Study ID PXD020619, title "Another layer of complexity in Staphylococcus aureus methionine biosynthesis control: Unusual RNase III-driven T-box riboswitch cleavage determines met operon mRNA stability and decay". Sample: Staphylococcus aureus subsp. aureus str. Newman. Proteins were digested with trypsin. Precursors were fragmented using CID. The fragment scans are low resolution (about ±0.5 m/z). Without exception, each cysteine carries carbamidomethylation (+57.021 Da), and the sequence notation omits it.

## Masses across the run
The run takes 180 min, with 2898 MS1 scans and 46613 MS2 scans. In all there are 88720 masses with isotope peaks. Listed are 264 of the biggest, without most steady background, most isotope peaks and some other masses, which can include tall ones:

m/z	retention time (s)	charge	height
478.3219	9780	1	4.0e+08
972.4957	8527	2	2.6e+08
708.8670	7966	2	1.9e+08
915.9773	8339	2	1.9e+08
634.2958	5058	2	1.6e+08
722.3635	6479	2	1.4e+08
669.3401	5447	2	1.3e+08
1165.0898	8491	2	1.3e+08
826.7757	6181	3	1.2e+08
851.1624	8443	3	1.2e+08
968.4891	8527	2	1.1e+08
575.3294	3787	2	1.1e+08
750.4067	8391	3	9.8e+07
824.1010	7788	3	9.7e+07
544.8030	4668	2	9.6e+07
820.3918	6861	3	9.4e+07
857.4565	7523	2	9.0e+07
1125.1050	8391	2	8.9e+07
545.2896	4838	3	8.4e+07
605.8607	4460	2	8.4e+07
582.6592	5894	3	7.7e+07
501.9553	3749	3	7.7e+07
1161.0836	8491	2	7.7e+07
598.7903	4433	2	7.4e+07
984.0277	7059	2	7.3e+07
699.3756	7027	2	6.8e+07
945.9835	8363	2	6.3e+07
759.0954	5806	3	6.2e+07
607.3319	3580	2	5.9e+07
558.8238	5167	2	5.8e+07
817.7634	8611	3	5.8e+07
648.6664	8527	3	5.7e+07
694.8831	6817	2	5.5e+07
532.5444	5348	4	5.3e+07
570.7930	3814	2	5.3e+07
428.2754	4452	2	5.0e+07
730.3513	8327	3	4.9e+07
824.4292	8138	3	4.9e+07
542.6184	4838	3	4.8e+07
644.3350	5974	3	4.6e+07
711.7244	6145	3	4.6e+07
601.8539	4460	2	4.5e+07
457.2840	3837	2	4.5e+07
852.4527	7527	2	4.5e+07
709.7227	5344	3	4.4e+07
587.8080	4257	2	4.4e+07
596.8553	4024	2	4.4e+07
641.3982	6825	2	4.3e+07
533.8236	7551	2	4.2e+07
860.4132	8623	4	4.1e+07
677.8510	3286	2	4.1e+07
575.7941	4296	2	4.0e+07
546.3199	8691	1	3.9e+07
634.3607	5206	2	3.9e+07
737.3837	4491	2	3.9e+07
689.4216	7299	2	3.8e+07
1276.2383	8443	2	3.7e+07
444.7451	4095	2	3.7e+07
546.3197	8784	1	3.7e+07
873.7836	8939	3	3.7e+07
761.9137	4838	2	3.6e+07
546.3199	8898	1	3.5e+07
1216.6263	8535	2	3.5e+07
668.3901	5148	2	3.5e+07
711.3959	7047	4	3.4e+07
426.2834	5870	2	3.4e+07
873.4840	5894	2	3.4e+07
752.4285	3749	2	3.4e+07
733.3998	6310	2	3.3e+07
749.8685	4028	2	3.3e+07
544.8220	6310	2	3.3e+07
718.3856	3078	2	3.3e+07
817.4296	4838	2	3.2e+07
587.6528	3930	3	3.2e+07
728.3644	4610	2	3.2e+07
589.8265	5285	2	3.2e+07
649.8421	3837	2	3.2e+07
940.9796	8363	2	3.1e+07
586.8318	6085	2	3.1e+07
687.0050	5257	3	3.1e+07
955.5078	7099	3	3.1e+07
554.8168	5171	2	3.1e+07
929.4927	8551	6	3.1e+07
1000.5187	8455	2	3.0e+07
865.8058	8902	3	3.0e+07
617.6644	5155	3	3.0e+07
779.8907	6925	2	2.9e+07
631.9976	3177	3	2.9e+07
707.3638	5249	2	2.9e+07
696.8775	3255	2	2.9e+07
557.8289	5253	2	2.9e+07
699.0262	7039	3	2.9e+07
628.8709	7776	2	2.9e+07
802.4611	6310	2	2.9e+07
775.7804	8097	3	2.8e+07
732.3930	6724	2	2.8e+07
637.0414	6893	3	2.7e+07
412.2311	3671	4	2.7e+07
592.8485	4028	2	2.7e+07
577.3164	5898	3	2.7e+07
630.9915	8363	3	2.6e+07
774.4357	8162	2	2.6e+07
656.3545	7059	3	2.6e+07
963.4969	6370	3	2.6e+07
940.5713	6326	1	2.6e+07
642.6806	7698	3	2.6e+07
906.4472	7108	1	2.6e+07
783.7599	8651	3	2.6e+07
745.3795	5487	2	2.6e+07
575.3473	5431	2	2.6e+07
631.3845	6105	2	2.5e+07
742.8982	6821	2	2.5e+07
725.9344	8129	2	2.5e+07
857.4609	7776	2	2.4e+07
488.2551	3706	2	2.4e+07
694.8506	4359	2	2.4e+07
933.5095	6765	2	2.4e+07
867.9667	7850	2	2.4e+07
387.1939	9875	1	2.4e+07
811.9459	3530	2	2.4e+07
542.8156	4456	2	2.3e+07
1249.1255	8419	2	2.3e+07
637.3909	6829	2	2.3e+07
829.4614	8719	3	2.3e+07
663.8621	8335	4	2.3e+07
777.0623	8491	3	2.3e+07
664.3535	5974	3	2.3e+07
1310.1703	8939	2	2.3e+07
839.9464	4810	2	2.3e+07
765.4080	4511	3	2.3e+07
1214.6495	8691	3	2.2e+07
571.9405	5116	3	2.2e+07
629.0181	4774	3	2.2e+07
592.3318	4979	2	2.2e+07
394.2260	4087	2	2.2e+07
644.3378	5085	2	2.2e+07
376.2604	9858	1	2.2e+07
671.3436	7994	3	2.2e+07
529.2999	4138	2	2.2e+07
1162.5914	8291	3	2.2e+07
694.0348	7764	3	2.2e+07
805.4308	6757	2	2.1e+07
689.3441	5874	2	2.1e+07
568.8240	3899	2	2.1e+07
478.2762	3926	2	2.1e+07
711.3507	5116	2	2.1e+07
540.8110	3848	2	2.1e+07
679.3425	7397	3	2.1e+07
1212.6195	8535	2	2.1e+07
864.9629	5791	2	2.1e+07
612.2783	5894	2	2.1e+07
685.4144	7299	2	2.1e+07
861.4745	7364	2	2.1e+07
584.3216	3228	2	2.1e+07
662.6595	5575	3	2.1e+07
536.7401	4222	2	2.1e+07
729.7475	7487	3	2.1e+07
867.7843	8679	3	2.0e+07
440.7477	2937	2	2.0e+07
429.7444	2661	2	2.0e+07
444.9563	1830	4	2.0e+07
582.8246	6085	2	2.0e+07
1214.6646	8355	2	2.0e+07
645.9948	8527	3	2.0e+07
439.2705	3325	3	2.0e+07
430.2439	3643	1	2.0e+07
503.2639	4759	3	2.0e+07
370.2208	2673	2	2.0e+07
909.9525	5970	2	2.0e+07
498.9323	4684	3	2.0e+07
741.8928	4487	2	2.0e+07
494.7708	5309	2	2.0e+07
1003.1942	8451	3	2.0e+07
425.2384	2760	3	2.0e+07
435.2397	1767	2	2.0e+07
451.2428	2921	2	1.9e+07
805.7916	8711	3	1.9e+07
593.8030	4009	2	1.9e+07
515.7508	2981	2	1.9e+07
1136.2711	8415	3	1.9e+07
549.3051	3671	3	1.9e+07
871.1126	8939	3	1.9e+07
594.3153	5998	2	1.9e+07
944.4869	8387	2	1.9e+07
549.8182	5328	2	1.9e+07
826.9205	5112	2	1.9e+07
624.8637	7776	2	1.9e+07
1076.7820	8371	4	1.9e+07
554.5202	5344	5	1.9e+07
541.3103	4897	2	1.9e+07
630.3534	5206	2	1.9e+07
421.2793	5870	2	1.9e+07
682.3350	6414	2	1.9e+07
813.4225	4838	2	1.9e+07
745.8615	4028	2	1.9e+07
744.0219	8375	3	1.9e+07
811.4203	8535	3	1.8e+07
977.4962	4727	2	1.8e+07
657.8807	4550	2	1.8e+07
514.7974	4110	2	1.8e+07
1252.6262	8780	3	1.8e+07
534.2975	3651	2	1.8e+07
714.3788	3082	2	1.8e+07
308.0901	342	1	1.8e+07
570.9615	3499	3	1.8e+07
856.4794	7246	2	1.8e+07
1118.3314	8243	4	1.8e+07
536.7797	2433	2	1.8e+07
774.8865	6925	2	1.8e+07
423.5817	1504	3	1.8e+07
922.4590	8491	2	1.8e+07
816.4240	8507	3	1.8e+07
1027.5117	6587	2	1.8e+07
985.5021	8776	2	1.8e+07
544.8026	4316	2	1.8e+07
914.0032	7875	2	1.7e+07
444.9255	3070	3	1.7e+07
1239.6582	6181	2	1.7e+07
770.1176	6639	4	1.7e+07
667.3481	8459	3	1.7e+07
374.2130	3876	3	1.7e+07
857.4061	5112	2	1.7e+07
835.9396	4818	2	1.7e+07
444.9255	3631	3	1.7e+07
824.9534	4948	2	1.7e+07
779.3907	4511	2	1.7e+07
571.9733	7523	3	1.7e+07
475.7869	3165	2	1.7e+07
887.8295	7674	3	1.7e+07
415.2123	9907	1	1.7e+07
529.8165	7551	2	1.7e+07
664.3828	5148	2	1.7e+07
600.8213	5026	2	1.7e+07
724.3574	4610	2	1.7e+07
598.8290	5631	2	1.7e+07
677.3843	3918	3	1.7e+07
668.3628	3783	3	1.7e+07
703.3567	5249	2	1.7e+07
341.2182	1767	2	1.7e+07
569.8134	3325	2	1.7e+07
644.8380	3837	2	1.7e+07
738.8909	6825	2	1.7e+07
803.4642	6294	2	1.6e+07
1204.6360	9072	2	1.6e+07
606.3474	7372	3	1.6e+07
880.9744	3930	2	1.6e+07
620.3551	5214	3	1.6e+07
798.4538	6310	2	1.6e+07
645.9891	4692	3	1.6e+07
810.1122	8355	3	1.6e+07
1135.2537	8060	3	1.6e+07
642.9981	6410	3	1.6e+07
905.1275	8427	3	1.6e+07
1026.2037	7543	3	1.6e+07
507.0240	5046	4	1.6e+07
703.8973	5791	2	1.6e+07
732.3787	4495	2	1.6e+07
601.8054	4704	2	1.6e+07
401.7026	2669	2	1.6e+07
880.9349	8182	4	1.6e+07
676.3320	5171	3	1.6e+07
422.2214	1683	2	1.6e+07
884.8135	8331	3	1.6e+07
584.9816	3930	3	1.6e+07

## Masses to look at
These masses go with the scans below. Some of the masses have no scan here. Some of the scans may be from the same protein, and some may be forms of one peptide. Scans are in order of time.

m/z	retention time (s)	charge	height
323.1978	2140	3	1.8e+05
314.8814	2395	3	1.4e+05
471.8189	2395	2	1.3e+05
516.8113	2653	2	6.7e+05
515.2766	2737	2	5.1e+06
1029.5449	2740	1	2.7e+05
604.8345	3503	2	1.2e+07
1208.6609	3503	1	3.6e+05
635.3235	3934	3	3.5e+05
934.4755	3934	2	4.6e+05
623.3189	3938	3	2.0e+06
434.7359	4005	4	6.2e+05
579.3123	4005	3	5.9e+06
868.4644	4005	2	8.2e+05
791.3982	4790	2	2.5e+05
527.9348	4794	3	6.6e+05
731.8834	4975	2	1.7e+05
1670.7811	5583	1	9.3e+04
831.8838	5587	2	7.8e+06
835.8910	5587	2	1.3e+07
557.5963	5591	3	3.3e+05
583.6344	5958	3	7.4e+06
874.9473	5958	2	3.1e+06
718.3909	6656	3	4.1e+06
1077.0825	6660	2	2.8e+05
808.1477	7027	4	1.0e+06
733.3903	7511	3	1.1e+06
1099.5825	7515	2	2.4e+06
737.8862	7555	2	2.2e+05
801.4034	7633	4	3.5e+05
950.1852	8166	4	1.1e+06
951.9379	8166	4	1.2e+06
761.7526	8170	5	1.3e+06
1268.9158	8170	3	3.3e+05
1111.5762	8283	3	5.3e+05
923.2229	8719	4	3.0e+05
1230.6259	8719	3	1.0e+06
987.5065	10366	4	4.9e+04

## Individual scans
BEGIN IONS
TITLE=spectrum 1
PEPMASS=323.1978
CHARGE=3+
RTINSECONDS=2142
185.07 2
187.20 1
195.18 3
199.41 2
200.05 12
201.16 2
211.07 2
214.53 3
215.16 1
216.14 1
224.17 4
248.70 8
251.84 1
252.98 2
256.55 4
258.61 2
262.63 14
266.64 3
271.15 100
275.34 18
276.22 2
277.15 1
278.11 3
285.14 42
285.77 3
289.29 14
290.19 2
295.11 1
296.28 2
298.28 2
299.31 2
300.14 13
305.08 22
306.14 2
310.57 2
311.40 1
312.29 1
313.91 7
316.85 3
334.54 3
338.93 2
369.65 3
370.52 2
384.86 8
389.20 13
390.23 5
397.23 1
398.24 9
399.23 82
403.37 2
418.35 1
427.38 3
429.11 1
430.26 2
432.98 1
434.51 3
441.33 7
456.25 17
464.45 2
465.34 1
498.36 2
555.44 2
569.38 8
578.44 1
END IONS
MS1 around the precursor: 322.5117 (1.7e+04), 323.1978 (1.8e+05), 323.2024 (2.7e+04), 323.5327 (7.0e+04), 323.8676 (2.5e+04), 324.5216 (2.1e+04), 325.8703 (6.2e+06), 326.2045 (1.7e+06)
Fragment matches:
298.28,y2 +IR[Label:13C(6)15N(4)]
456.25,y4 +AS
569.38,y5 +I
285.14,y5(2+)
200.05,b4(2+)
399.23,b4 or y7(2+)
Potential peptides:
- GLLDIASIR[Label:13C(6)15N(4)] (likely)
Source protein: Uncharacterized protein (NWMN_1289, A0A0H3K8G8), if the peptide is right

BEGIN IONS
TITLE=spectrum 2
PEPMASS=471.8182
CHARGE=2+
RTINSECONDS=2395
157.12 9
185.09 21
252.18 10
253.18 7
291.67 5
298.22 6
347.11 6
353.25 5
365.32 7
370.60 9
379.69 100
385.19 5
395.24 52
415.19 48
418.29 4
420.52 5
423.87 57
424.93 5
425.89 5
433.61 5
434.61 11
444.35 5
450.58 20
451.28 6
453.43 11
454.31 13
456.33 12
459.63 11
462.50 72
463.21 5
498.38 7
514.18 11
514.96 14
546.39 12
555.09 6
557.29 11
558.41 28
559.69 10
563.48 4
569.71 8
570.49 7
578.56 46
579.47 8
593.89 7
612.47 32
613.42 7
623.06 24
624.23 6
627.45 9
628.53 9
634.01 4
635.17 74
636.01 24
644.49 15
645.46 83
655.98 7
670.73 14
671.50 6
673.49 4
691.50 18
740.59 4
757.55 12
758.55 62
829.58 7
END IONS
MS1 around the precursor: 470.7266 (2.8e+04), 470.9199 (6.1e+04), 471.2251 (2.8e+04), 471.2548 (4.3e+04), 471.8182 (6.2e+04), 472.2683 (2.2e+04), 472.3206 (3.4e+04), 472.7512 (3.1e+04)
Fragment matches:
252.18,y2 +PK[Label:13C(6)15N(2)]
365.32,y3 +L
558.41,y5 +GK[Label:13C(6)15N(2)]
645.46,y6 +S
758.55,y7 +I
379.69,y7(2+)
829.58,y8 +A
415.19,y8(2+)
185.09,b2 +LA
298.22,b3 +I
385.19,b4 +S
691.50,b7 +GK[Label:13C(6)15N(2)]L
627.45,y6-18
740.59,y7-18
673.49,b7-18
157.12,a2
462.50,prec-18(2+)
Potential peptides:
- LAISGK[Label:13C(6)15N(2)]LPK[Label:13C(6)15N(2)] (confident)
Source protein: Transketolase (tkt, P66962)

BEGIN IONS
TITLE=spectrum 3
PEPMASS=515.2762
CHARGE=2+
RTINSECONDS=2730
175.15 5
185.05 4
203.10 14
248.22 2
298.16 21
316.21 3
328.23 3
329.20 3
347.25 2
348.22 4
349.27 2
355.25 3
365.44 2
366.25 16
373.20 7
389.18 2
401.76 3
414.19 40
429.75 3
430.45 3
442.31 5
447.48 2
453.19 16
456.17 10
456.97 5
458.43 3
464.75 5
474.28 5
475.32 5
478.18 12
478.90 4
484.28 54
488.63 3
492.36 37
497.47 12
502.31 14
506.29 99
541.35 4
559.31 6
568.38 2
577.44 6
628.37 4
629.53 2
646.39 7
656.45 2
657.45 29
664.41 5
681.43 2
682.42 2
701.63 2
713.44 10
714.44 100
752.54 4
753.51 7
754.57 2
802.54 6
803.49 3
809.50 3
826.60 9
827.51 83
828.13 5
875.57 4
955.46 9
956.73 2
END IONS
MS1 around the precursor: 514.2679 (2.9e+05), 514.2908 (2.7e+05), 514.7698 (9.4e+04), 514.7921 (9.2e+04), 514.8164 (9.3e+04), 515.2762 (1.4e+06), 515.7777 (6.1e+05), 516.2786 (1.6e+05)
Fragment matches:
366.25,y3 +PNK[Label:13C(6)15N(2)]
453.19,y4 +S
657.45,y6 +FG
714.44,y7 +G
827.51,y8 +I
414.19,y8(2+)
464.75,y9(2+) +T
203.10,b2 +TT
316.21,b3 +I
373.20,b4 +G
577.44,b6 +FG
664.41,b7 +S
875.57,b9 +PN
348.22,y3-18
809.50,y8-18
185.05,b2-18
298.16,b3-18
355.25,b4-18
502.31,b5-18
559.31,b6-18
646.39,b7-18
175.15,a2
492.36,a5 or y5-18
506.29,prec-18(2+)
Potential peptides:
- TTIGFGSPNK[Label:13C(6)15N(2)] (confident)
Source protein: Transketolase (tkt, P66962)

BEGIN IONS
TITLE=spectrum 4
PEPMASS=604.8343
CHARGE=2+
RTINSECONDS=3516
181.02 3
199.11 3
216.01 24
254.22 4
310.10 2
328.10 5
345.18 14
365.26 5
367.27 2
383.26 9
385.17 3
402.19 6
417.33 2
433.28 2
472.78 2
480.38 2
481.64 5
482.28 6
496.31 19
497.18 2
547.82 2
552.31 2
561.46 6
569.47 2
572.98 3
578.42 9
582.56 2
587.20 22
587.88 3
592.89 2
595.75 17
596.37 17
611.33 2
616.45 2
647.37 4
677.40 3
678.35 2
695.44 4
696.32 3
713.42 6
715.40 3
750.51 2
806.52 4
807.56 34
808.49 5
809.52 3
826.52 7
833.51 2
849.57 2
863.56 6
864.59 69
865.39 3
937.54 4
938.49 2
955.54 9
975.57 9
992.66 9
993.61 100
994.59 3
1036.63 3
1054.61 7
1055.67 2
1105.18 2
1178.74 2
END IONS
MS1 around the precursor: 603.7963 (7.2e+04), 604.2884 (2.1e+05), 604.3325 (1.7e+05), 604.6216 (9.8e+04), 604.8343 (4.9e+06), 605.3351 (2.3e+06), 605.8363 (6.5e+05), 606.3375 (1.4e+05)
Fragment matches:
254.22,y2 +VK[Label:13C(6)15N(2)]
383.26,y3 +E
496.31,y4 +I
807.56,y7 +PTI
864.59,y8 +G
993.61,y9 +E
561.46,y10(2+) +Q
216.01,b2 +SQ
345.18,b3 +E
402.19,b4 +G
713.42,b7 +PTI
826.52,b8 +I
955.54,b9 +E
1054.61,b10 +V
365.26,y3-18
975.57,y9-18
199.11,b2-17
328.10,b3-17
385.17,b4-17
482.28,b5-17
695.44,b7-18
937.54,b9-18
1036.63,b10-18
595.75,prec-18(2+)
497.18,y4 13C
994.59,y9 13C
1055.67,b10 13C
Potential peptides:
- SQEGPTIIEVK[Label:13C(6)15N(2)] (confident)
Source protein: Transketolase (tkt, P66962)

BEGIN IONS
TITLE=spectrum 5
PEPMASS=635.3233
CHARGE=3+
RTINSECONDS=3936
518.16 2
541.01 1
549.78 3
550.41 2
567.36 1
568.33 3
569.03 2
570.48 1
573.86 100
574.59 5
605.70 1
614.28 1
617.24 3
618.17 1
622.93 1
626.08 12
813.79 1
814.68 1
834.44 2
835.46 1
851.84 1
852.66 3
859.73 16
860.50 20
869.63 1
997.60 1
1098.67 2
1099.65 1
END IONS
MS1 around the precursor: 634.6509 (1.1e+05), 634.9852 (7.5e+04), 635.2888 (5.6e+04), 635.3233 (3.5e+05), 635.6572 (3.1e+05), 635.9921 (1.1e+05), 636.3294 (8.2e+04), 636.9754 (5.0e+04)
Fragment matches:
573.86,y15(3+)
860.50,y15(2+) or b16(2+)
Potential peptides:
- AIPNM[Oxidation]NVIR[Label:13C(6)15N(4)]PADGNETR[Label:13C(6)15N(4)] (likely)
Source protein: Transketolase (tkt, P66962), if the peptide is right

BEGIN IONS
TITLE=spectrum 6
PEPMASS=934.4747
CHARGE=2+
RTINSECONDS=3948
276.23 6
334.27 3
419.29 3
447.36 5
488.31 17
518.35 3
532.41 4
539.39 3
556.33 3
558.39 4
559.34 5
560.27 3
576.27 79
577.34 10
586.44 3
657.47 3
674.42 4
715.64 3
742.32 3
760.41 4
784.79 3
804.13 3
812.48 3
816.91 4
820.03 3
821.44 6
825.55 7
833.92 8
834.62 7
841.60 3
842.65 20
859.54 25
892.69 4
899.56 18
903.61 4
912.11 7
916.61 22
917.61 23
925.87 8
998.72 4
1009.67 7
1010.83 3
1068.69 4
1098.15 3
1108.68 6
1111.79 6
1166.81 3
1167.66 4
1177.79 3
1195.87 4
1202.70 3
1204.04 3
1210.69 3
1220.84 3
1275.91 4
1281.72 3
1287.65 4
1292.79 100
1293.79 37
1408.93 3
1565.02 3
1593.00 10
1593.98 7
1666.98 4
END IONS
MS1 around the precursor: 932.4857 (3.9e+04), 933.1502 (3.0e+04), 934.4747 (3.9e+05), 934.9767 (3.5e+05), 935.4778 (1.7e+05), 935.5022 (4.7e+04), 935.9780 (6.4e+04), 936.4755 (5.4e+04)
Fragment matches:
276.23,y2 +TR
576.27,y5 +GNE
859.54,y8 +PAD
842.65,y15(2+)
1009.67,b9
1177.79,b11 +PA
1292.79,b12 +D
1593.00,b15 +GNE
558.39,y5-18
559.34,y5-17
674.42,y6-17
841.60,y8-18
1210.69,y11-17
1666.98,y15-17
825.55,a8
577.34,y5 13C
1010.83,b9 13C
1293.79,b12 13C
1593.98,b15 13C
Potential peptides:
- AIPNMNVIRPADGNETR (probable)
Source protein: Transketolase (tkt, P66962)

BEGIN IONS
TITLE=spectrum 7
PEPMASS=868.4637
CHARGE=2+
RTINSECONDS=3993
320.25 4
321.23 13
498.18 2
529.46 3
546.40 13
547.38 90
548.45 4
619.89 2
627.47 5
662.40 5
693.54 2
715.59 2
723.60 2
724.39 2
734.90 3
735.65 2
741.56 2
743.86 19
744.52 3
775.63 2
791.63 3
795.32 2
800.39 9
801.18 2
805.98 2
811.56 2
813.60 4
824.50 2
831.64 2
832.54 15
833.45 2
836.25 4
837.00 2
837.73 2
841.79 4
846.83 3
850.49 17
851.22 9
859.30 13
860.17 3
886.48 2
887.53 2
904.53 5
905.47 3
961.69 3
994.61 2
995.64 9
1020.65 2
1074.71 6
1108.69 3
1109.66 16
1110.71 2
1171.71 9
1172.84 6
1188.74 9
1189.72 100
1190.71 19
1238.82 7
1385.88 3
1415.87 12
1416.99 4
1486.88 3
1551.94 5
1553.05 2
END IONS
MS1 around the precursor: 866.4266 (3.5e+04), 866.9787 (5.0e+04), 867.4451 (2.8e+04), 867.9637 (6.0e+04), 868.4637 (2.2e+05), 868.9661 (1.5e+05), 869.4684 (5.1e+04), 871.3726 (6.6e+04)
Fragment matches:
321.23,y2 +K[Label:13C(6)15N(2)]R[Label:13C(6)15N(4)]
547.38,y4 +PE
662.40,y5 +D
775.63,y6 +L
832.54,y7 +G
995.64,y8 +Y
1109.66,y9 +N
1238.82,y10 +E
619.89,y10(2+)
1385.88,y11 +F
693.54,y11(2+)
1486.88,y12 +T
743.86,y12(2+)
800.39,y13(2+) +L
627.47,b5
741.56,b6 +N
904.53,b7 +Y
961.69,b8 +G
1074.71,b9 +L
1189.72,b10 +D
1415.87,b12 +PE
1551.94,b13 +K[Label:13C(6)15N(2)]
529.46,y4-18
546.40,y9-18(2+)
723.60,b6-18
886.48,b7-18
887.53,b7-17
1171.71,b10-18
859.30,prec-18(2+)
548.45,y4 13C
833.45,y7 13C
905.47,b7 13C
1110.71,y9 13C
1172.84,b10-18 13C
1190.71,b10 13C
1416.99,b12 13C
1553.05,b13 13C
Potential peptides:
- K[Label:13C(6)15N(2)]LTFENYGLDPEK[Label:13C(6)15N(2)]R[Label:13C(6)15N(4)] (confident)
Source protein: Transketolase (tkt, P66962)

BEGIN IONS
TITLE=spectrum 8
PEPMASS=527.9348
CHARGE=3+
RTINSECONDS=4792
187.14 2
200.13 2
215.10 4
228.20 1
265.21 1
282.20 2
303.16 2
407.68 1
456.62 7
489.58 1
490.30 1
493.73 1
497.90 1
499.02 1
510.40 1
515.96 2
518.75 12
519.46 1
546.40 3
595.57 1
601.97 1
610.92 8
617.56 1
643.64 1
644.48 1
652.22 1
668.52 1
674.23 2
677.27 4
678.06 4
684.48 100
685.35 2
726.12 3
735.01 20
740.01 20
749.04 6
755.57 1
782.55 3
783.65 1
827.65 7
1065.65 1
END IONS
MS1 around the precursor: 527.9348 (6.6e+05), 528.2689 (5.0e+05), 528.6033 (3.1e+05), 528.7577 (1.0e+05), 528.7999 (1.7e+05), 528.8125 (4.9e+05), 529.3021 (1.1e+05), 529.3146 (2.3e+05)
Fragment matches:
303.16,y2 +KR
546.40,y9(2+)
610.92,y10(2+) +E
684.48,y11(2+) +F
456.62,y11(3+)
735.01,y12(2+) +T
215.10,b2 +LT
Potential peptides:
- LTFENYGLDPEKR (confident)
Source protein: Transketolase (tkt, P66962)

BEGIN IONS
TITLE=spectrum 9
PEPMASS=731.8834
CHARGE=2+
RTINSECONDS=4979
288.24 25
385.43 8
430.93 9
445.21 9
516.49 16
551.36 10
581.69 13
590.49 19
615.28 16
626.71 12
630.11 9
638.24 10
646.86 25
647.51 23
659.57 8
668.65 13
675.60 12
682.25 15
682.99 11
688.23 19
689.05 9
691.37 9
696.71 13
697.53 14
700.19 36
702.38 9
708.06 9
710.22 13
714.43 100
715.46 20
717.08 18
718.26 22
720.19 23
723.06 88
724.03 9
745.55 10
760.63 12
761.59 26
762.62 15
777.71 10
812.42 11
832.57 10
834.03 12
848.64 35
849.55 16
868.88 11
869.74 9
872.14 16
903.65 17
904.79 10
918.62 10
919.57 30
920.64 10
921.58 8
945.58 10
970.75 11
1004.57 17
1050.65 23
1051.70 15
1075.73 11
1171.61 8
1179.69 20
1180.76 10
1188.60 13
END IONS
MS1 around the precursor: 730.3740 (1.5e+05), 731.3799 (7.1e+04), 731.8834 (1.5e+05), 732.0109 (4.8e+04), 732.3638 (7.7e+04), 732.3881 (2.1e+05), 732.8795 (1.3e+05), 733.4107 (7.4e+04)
Fragment matches:
745.55,y6
832.57,y7 +S
903.65,y8 +A
1050.65,y9 +M[Oxidation]
1179.69,y10 +E
590.49,y10(2+)
718.26,b7
1171.61,b11
385.43,a4
723.06,prec-18(2+)
904.79,y8 13C
1051.70,y9 13C
1180.76,y10 13C
Potential peptides:
- VAIEM[Oxidation]ASPLGWHK[Label:13C(6)15N(2)] (likely)
- VAIEMASPLGW[Oxidation]HK[Label:13C(6)15N(2)] (unlikely)
Source protein: Transketolase (tkt, P66962)

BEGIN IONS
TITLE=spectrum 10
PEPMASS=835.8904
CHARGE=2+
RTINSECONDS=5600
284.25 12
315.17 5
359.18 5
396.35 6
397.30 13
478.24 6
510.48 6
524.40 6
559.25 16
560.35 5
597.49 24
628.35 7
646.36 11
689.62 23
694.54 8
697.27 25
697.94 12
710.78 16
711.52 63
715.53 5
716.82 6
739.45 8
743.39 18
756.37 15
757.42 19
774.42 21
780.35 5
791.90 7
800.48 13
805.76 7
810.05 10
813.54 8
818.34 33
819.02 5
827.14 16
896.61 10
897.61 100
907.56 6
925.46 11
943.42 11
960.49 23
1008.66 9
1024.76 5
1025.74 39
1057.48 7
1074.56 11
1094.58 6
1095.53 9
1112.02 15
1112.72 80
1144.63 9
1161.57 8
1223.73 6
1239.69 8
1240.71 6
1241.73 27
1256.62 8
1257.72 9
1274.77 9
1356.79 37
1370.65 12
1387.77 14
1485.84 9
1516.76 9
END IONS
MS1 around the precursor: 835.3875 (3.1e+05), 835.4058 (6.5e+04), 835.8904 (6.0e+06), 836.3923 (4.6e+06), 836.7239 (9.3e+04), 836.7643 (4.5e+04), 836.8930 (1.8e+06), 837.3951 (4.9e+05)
Fragment matches:
284.25,y2 +EK[Label:13C(6)15N(2)]
397.30,y3 +L
510.48,y4 +L
597.49,y5 +S
711.52,y6 +N
897.61,y7 +W
1025.74,y8 +Q
1112.72,y9 +S
1241.73,y10 +E
1356.79,y11 +D
1485.84,y12 +E
743.39,y12(2+)
800.48,y13(2+) +N
315.17,b3 +ANE
559.25,b5 +DE
646.36,b6 +S
774.42,b7 +Q
960.49,b8 +W
1074.56,b9 +N
1161.57,b10 +S
1274.77,b11 +L
1387.77,b12 +L
1516.76,b13 +E
694.54,y6-17
1008.66,y8-17
1094.58,y9-18
1223.73,y10-18
628.35,b6-18
756.37,b7-18
757.42,b7-17
943.42,b8-17
1057.48,b9-17
1256.62,b11-18
1370.65,b12-17
827.14,prec-18(2+)
560.35,b5 13C
Potential peptides:
- ANEDESQWNSLLEK[Label:13C(6)15N(2)] (confident)
Source protein: Transketolase (tkt, P66962)

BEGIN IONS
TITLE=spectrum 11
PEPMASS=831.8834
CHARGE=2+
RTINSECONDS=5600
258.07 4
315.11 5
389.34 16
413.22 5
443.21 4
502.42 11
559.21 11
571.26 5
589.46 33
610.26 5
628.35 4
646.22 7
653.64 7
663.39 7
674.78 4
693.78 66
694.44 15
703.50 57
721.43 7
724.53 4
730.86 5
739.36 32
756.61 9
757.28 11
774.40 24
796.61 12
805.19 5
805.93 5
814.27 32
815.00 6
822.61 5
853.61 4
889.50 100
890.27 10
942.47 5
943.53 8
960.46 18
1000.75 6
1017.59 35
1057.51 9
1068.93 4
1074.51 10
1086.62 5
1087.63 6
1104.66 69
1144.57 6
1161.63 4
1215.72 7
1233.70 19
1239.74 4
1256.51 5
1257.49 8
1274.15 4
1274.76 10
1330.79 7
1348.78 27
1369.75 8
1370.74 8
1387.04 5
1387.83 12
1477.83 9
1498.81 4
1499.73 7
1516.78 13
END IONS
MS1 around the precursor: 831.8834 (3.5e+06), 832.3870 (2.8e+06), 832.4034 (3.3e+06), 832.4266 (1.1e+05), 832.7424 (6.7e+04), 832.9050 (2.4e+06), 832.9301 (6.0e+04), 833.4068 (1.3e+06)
Relative to scan 10, the neutral mass is about 8.01 Da lighter. The peaks in common include that scan's b6, b7, b8, b9, b10, b11, b12 and b13. Shifted by that mass: scan 10's y3 to 389.34, y4 to 502.42, y5 to 589.46, y6 to 703.50, y7 to 889.50.
Fragment matches:
389.34,y3 +LEK
502.42,y4 +L
589.46,y5 +S
703.50,y6 +N
889.50,y7 +W
1017.59,y8 +Q
1104.66,y9 +S
1233.70,y10 +E
1348.78,y11 +D
1477.83,y12 +E
739.36,y12(2+)
796.61,y13(2+) +N
315.11,b3 +ANE
559.21,b5 +DE
646.22,b6 +S
774.40,b7 +Q
960.46,b8 +W
1074.51,b9 +N
1161.63,b10 +S
1274.76,b11 +L
1387.83,b12 +L
1516.78,b13 +E
1086.62,y9-18
1087.63,y9-17
1215.72,y10-18
1330.79,y11-18
413.22,b4-17
628.35,b6-18
757.28,b7-17
942.47,b8-18
943.53,b8-17
1057.51,b9-17
1144.57,b10-17
1369.75,b12-18
1498.81,b13-18
1499.73,b13-17
Potential peptides:
- ANEDESQWNSLLEK (confident)
Source protein: Transketolase (tkt, P66962)

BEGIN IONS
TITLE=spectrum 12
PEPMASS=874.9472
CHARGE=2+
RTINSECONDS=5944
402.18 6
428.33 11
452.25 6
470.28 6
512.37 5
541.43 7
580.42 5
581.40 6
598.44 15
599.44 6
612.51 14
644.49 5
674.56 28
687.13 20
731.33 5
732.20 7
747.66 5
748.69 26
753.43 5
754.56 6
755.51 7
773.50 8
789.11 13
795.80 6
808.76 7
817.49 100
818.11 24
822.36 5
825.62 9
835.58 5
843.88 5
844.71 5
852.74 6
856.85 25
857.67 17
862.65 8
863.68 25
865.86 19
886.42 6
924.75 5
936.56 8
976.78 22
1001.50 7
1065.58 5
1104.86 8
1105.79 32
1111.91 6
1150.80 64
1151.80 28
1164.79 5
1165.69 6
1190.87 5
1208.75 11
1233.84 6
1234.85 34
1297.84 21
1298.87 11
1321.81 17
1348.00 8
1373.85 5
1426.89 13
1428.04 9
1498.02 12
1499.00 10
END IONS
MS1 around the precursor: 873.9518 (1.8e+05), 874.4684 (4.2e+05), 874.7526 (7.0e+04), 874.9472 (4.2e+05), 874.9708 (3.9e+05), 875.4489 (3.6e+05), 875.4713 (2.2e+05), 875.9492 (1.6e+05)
Fragment matches:
428.33,y4
541.43,y5 +I
612.51,y6 +A
748.69,y7 +K[Label:13C(6)15N(2)]
863.68,y8 +D
976.78,y9 +I
1105.79,y10 +E
1234.85,y11 +E
1348.00,y12 +L
674.56,y12(2+)
732.20,y13(2+) +D
789.11,y14(2+) +N
817.49,y15(2+) +G
402.18,b4
644.49,b6 +LE
773.50,b7 +E
886.42,b8 +I
1001.50,b9 +D
1208.75,b11 +K[Label:13C(6)15N(2)]A
1321.81,b12 +I
755.51,b7-18
865.86,prec-18(2+)
Potential peptides:
- DGNDLEEIDK[Label:13C(6)15N(2)]AITTAK[Label:13C(6)15N(2)] (confident)
Source protein: Transketolase (tkt, P66962)

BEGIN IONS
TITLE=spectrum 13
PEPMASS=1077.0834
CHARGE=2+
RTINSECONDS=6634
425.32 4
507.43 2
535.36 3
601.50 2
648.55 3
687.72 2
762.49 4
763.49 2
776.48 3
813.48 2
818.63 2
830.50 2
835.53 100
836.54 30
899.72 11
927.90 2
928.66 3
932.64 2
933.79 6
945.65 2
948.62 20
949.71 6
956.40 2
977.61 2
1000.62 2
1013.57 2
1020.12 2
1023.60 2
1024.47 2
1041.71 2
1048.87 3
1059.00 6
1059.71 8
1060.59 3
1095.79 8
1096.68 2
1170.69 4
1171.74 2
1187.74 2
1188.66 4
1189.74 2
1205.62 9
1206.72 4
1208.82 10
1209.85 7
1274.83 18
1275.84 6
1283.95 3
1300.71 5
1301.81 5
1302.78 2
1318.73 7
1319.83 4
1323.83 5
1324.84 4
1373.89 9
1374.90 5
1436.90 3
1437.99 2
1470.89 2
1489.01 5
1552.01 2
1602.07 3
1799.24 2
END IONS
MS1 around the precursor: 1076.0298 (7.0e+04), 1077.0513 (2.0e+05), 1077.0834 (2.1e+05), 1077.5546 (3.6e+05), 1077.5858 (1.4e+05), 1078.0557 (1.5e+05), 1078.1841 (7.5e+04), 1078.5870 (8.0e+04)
Fragment matches:
933.79,y8
1048.87,y9 +D
1274.83,y11 +PE
1373.89,y12 +V
687.72,y12(2+)
1489.01,y13 +D
1602.07,y14 +L
899.72,y16(2+) +PV
956.40,y17(2+) +L
1470.89,y13-18
535.36,b5-17
648.55,b6-17
762.49,b7-18
1301.81,b12-18
425.32,a4
948.62,a9
1275.84,y11 13C
1374.90,y12 13C
Potential peptides:
- QNLPVLDVPEDVVEEGVR[Label:13C(6)15N(4)]K[Label:13C(6)15N(2)] (confident)
Source protein: Transketolase (tkt, P66962)

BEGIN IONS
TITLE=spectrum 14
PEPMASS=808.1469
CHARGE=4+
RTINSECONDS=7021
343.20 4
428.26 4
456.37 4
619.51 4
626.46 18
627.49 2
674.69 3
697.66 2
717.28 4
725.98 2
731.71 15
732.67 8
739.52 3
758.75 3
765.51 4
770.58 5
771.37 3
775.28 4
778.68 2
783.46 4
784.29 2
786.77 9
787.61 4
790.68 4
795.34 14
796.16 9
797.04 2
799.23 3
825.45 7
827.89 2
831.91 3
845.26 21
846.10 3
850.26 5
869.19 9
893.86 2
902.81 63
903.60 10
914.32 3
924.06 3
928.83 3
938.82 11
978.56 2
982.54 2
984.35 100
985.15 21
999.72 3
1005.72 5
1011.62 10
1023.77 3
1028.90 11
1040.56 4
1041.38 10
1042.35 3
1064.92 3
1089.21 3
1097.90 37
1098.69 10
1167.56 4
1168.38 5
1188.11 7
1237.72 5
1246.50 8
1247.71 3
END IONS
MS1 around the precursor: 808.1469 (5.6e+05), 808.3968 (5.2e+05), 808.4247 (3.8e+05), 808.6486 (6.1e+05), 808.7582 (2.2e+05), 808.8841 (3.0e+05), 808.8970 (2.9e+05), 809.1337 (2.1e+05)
Fragment matches:
626.46,y6
739.52,y7 +I
1246.50,b21(2+)
938.82,b16(2+) or y24(3+)
1011.62,b17-18(2+) or y26(3+)
627.49,y6 13C
Potential peptides:
- VVSMPNWNAFEQQSEEYK[Label:13C(6)15N(2)]ESVIPSSVTK[Label:13C(6)15N(2)] (likely)
Source protein: Transketolase (tkt, P66962), if the peptide is right

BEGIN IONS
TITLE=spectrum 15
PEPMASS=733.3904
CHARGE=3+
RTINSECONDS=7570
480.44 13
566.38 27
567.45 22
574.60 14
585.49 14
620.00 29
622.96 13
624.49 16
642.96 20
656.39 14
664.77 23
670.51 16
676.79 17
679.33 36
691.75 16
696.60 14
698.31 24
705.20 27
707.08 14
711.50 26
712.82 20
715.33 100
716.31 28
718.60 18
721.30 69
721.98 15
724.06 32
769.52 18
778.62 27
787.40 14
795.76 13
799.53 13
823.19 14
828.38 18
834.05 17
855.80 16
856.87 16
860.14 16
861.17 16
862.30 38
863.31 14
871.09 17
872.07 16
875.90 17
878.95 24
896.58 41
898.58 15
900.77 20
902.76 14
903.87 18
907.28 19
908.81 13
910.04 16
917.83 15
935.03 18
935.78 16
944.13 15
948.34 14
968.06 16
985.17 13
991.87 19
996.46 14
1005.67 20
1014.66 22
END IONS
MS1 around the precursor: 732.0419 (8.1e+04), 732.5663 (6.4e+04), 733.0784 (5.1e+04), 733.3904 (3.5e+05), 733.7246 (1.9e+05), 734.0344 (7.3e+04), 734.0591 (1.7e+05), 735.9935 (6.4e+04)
Fragment matches:
799.53,y7
896.58,y8 +P
715.33,y13(2+)
1014.66,y18(2+)
656.39,b6
769.52,b7 +L
898.58,b8 +E
900.77,b17(2+)
Potential peptides:
- VAWEVALESESTPTSLVLTR[Label:13C(6)15N(4)] (confident)
Source protein: Transketolase (tkt, P66962)

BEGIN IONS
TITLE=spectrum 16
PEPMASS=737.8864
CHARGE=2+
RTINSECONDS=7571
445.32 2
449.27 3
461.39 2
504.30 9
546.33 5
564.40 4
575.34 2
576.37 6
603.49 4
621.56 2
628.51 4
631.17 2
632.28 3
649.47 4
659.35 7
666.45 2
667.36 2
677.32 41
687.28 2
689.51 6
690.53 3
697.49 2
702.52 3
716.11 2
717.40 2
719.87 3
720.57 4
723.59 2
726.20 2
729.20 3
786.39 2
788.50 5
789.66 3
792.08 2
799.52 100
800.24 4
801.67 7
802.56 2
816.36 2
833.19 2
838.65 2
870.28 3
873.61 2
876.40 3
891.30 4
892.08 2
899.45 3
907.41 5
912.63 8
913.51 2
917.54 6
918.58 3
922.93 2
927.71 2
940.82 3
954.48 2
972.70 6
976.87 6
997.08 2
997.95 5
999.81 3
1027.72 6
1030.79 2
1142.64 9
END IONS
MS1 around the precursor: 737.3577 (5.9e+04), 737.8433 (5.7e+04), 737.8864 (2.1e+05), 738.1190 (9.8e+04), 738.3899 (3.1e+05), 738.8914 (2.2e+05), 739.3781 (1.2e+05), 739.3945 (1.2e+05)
Fragment matches:
576.37,y4
689.51,y5 +L
788.50,y6 +V
917.54,y7 +E
445.32,b4
687.28,b6 +LE
786.39,b7 +V
1142.64,y9-17
659.35,a6
690.53,y5 13C
789.66,y6 13C
918.58,y7 13C
Potential peptides:
- LSDELEVLDYIR[Label:13C(6)15N(4)] (likely)
Source protein: 7-cyano-7-deazaguanine synthase (queC, A6QF21), if the peptide is right

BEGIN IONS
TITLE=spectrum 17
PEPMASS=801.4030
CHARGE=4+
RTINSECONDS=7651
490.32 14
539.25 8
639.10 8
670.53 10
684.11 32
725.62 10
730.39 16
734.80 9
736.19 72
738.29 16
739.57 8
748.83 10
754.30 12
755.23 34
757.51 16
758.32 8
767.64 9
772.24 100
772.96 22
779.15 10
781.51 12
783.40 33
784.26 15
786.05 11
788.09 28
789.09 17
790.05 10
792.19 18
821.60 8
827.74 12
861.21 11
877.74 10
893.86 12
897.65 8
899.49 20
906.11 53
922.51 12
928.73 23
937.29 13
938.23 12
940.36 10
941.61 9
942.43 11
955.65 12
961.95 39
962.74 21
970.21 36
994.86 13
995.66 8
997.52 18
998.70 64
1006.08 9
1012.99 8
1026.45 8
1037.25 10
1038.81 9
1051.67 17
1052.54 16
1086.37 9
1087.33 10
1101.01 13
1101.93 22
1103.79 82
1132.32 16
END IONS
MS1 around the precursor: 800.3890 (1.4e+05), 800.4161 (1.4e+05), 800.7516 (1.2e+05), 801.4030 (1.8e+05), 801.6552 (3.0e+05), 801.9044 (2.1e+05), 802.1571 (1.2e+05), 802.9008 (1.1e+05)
Fragment matches:
877.74,y17(2+)
906.11,y18(2+) +G
970.21,y19(2+) +Q
998.70,y20(2+) +G
1103.79,y22(2+) +PL
736.19,y22(3+)
1132.32,y23(2+) +G
755.23,y23(3+)
738.29,b7
940.36,b9 +TT
997.52,b10 +G
725.62,b15(2+)
1086.37,b22(2+)
922.51,b9-18
Potential peptides:
- HTDGVEVTTGPLGQGFAM[Oxidation]SVGLALAEDHLAGK[Label:13C(6)15N(2)] (probable)
Source protein: Transketolase (tkt, P66962)

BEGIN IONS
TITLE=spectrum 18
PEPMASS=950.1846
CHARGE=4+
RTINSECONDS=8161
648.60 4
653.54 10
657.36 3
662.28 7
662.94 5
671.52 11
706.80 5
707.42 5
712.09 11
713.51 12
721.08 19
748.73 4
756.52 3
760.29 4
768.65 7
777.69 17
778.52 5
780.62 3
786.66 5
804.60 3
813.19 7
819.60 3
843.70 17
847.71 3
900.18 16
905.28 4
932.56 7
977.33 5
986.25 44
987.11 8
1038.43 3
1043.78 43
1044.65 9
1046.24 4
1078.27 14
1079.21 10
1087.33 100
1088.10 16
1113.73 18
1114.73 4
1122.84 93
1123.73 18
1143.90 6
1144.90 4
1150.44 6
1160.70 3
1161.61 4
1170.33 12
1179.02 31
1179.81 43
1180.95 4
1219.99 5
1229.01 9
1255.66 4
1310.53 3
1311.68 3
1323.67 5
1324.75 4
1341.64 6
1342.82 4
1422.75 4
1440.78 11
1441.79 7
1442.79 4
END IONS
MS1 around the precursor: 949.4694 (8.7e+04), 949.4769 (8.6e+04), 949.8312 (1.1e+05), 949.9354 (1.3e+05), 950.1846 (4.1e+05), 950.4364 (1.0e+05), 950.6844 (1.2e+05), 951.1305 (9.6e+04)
Fragment matches:
1255.66,y12
713.51,y14(2+) +GI
843.70,y16(2+) +ME
900.18,y17(2+) +L
986.25,y19(2+) +GD
1043.78,y20(2+) +D
1087.33,y21(2+) +S
1122.84,y22(2+) +A
1179.02,y23(2+) +L
1229.01,y24(2+) +V
662.28,b6
1341.64,b11
671.52,b11(2+)
1440.78,b12 +V
721.08,b12(2+)
1078.27,y21-18(2+)
1170.33,y23-18(2+)
777.69,b13(2+) or y15(2+)
1342.82,b11 13C
1441.79,b12 13C
Potential peptides:
- EGYNVVDHYTYVLASDGDLMEGISHEAASFAGHNK at M+1 (likely)
- EGYNVVDHYTYVLASDGDLMEGISHEAASFAGHN[Deamidated]K (unlikely)
Source protein: Transketolase (tkt, P66962), if the peptide is right

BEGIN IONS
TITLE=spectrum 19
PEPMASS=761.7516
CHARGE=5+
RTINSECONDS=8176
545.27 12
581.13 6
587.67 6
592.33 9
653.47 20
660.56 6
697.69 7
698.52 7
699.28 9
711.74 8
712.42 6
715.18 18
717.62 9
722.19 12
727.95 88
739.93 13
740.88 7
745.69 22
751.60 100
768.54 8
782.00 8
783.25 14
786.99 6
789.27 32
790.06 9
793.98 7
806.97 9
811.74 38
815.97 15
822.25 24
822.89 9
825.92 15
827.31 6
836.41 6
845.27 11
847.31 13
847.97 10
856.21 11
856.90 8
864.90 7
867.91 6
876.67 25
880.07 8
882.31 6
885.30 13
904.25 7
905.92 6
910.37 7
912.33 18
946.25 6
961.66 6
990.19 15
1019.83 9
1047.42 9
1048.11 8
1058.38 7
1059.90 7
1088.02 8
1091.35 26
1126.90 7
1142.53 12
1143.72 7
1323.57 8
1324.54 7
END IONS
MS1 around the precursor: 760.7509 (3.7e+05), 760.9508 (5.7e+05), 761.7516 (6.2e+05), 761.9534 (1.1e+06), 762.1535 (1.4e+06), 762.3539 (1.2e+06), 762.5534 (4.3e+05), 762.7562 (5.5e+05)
Fragment matches:
768.54,y7
717.62,y14(2+)
782.00,y15(2+) +E
961.66,y18(2+) +DLM
990.19,y19(2+) +G
727.95,y21(3+) +SD
751.60,y22(3+) +A
789.27,y23(3+) +L
876.67,y25(3+) +YV
545.27,b5-18
1323.57,b11-18
822.25,y24(3+) or y8-17
1047.42,y20(2+) or b19-18(2+)
1091.35,y21(2+) or b30(3+)
Potential peptides:
- EGYNVVDHYTYVLASDGDLMEGISHEAASFAGHNK[Label:13C(6)15N(2)] (probable)
Source protein: Transketolase (tkt, P66962)

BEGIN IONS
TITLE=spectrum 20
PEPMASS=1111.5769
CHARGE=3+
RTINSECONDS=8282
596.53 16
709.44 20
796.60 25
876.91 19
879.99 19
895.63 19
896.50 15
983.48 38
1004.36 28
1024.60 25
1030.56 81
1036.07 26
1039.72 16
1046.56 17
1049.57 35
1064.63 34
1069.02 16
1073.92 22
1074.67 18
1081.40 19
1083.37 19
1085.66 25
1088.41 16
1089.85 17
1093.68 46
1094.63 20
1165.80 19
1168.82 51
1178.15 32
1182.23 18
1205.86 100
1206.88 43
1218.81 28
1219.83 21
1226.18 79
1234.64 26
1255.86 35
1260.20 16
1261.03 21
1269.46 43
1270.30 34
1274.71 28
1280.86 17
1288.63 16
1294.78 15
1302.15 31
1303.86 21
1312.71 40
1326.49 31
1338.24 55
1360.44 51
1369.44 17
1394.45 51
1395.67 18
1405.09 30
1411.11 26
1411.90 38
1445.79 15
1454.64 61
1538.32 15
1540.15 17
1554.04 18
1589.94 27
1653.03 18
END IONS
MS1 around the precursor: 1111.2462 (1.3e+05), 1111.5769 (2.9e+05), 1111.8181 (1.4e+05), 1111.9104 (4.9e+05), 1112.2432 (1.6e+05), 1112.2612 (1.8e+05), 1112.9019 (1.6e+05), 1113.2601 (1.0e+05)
Fragment matches:
596.53,y6
709.44,y7 +L
796.60,y8 +S
895.63,y9 +V
1024.60,y10 +E
1168.82,y12 +GS
1255.86,y13 +S
1064.63,b10
1294.78,b12 +ET
1004.36,b18(2+)
1039.72,b19(2+) +A
1083.37,b20(2+) +S
1269.46,b24(2+)
1312.71,b25(2+) +S
1369.44,b26(2+) +L
1405.09,b27(2+) +A
1454.64,b28(2+) +V
1046.56,b10-18
1260.20,b24-18(2+)
1303.86,b25-18(2+)
1360.44,b26-18(2+)
1589.94,b31(2+) or y31-18(2+)
Potential peptides:
- K[Label:13C(6)15N(2)]GAYTVYGSEETPEFLLLASGSEVSLAVEAAK[Label:13C(6)15N(2)] (probable)
Source protein: Transketolase (tkt, P66962)

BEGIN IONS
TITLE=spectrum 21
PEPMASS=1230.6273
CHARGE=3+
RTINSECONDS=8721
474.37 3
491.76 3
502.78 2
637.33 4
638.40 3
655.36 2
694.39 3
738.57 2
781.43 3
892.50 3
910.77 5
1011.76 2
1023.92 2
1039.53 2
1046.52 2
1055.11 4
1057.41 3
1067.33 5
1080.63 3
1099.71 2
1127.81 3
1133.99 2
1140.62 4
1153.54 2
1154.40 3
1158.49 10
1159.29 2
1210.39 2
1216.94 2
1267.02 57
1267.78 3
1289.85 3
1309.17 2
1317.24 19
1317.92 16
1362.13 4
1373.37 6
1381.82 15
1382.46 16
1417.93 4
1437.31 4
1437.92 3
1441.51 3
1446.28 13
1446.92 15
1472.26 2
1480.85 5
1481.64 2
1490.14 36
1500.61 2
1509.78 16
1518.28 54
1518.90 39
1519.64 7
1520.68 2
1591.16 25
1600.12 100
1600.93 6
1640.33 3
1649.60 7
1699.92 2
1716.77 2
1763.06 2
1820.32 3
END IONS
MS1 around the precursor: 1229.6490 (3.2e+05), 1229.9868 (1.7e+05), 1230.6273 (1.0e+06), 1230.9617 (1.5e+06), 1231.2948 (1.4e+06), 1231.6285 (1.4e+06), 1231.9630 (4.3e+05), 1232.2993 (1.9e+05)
Fragment matches:
1289.85,y12
910.77,y18(2+)
1023.92,y20(2+) +LL
1153.54,y22(2+) +FL
1267.02,y24(2+) +PE
1317.24,y25(2+) +T
1381.82,y26(2+) +E
1446.28,y27(2+) +E
1490.14,y28(2+) +S
1518.28,y29(2+) +G
1600.12,y30(2+) +Y
1649.60,y31(2+) +V
1699.92,y32(2+) +T
655.36,b6
1057.41,b10
1158.49,b11 +T
1437.31,y27-18(2+)
1480.85,y28-18(2+)
1640.33,y31-18(2+)
474.37,b5-18
637.33,b6-18
694.39,b7-18
781.43,b8-18
1140.62,b11-18
1509.78,y29-17(2+) or y29-18(2+)
1591.16,y30-18(2+) or y30-17(2+)
Potential peptides:
- GAYTVYGSEETPEFLLLASGSEVSLAVEAAK[Label:13C(6)15N(2)]DLEK[Label:13C(6)15N(2)] (probable)
Source protein: Transketolase (tkt, P66962)

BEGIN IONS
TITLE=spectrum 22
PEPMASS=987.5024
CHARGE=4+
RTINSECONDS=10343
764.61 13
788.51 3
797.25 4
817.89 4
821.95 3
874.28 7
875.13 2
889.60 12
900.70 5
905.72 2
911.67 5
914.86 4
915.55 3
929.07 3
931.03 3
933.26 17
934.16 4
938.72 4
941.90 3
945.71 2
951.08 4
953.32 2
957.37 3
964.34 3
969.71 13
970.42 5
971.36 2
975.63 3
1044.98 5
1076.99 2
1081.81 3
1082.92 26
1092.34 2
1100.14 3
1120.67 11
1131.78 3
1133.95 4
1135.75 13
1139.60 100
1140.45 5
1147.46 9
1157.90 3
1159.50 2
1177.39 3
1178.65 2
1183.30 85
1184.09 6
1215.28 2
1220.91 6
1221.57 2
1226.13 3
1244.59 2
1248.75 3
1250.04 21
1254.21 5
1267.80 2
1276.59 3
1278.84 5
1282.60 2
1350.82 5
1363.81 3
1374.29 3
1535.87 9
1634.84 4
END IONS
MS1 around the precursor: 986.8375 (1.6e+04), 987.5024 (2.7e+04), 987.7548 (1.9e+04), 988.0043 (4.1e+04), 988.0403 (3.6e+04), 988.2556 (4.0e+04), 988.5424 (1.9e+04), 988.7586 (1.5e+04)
Fragment matches:
764.61,y14(2+)
1100.14,y21(2+)
1226.13,y23(2+) +HD
1276.59,y24(2+) +T
1082.92,y30(3+)
1120.67,y31(3+) +L
1139.60,y32(3+) +G
1183.30,y33(3+) +M
1250.04,y35(3+) +SI
1248.75,b12
1135.75,y10 or b11
Potential peptides:
- LSSIMGLNATFIFTHDSIAVGEDGPTHEPIEQLAGLR[Label:13C(6)15N(4)] (confident)
Source protein: Transketolase (tkt, P66962)

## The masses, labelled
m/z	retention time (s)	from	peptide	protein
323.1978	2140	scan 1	GLLDIASIR[Label:13C(6)15N(4)] (uncertain)	Uncharacterized protein (A0A0H3K8G8), if the peptide is right
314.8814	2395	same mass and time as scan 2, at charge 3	LAISGK[Label:13C(6)15N(2)]LPK[Label:13C(6)15N(2)]	tkt
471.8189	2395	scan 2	LAISGK[Label:13C(6)15N(2)]LPK[Label:13C(6)15N(2)]	tkt
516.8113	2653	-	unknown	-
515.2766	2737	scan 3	TTIGFGSPNK[Label:13C(6)15N(2)]	tkt
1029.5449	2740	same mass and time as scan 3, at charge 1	TTIGFGSPNK[Label:13C(6)15N(2)]	tkt
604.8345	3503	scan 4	SQEGPTIIEVK[Label:13C(6)15N(2)]	tkt
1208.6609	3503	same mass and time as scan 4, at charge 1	SQEGPTIIEVK[Label:13C(6)15N(2)]	tkt
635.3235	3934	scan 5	AIPNM[Oxidation]NVIR[Label:13C(6)15N(4)]PADGNETR[Label:13C(6)15N(4)] (uncertain)	tkt, if the peptide is right
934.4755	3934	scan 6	AIPNMNVIRPADGNETR	tkt
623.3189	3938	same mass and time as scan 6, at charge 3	AIPNMNVIRPADGNETR	tkt
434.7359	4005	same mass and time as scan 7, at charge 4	K[Label:13C(6)15N(2)]LTFENYGLDPEK[Label:13C(6)15N(2)]R[Label:13C(6)15N(4)]	tkt
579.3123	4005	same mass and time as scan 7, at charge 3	K[Label:13C(6)15N(2)]LTFENYGLDPEK[Label:13C(6)15N(2)]R[Label:13C(6)15N(4)]	tkt
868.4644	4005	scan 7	K[Label:13C(6)15N(2)]LTFENYGLDPEK[Label:13C(6)15N(2)]R[Label:13C(6)15N(4)]	tkt
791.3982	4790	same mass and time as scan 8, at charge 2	LTFENYGLDPEKR	tkt
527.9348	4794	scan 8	LTFENYGLDPEKR	tkt
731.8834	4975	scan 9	VAIEM[Oxidation]ASPLGWHK[Label:13C(6)15N(2)] (site uncertain)	tkt
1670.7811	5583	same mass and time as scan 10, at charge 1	ANEDESQWNSLLEK[Label:13C(6)15N(2)]	tkt
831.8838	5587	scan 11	ANEDESQWNSLLEK	tkt
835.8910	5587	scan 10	ANEDESQWNSLLEK[Label:13C(6)15N(2)]	tkt
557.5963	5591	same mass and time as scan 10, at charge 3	ANEDESQWNSLLEK[Label:13C(6)15N(2)]	tkt
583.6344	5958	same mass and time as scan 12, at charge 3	DGNDLEEIDK[Label:13C(6)15N(2)]AITTAK[Label:13C(6)15N(2)]	tkt
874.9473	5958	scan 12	DGNDLEEIDK[Label:13C(6)15N(2)]AITTAK[Label:13C(6)15N(2)]	tkt
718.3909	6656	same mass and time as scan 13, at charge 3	QNLPVLDVPEDVVEEGVR[Label:13C(6)15N(4)]K[Label:13C(6)15N(2)]	tkt
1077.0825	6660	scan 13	QNLPVLDVPEDVVEEGVR[Label:13C(6)15N(4)]K[Label:13C(6)15N(2)]	tkt
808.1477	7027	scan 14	VVSMPNWNAFEQQSEEYK[Label:13C(6)15N(2)]ESVIPSSVTK[Label:13C(6)15N(2)] (uncertain)	tkt, if the peptide is right
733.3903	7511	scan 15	VAWEVALESESTPTSLVLTR[Label:13C(6)15N(4)]	tkt
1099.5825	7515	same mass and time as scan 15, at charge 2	VAWEVALESESTPTSLVLTR[Label:13C(6)15N(4)]	tkt
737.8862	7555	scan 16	LSDELEVLDYIR[Label:13C(6)15N(4)] (uncertain)	queC, if the peptide is right
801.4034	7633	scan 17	HTDGVEVTTGPLGQGFAM[Oxidation]SVGLALAEDHLAGK[Label:13C(6)15N(2)]	tkt
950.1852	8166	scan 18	EGYNVVDHYTYVLASDGDLMEGISHEAASFAGHNK at M+1 (uncertain)	tkt, if the peptide is right
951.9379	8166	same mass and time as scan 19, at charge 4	EGYNVVDHYTYVLASDGDLMEGISHEAASFAGHNK[Label:13C(6)15N(2)]	tkt
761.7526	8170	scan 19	EGYNVVDHYTYVLASDGDLMEGISHEAASFAGHNK[Label:13C(6)15N(2)]	tkt
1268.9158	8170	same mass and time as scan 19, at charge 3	EGYNVVDHYTYVLASDGDLMEGISHEAASFAGHNK[Label:13C(6)15N(2)]	tkt
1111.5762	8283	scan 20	K[Label:13C(6)15N(2)]GAYTVYGSEETPEFLLLASGSEVSLAVEAAK[Label:13C(6)15N(2)]	tkt
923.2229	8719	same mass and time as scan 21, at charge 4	GAYTVYGSEETPEFLLLASGSEVSLAVEAAK[Label:13C(6)15N(2)]DLEK[Label:13C(6)15N(2)]	tkt
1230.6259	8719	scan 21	GAYTVYGSEETPEFLLLASGSEVSLAVEAAK[Label:13C(6)15N(2)]DLEK[Label:13C(6)15N(2)]	tkt
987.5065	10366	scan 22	LSSIMGLNATFIFTHDSIAVGEDGPTHEPIEQLAGLR[Label:13C(6)15N(4)]	tkt

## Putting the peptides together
- Scans 2, 3, 4, 6, 7, 8, 9, 10, 11, 12, 13, 15, 17, 19, 20, 21 and 22: 16 peptides of Transketolase (tkt, P66962). These scans cover residues 106-137, 141-175, 218-254, 271-284, 303-316, 330-338, 446-573 and 609-621 of its 662 residues. Scans 5, 14 and 18 may belong here too.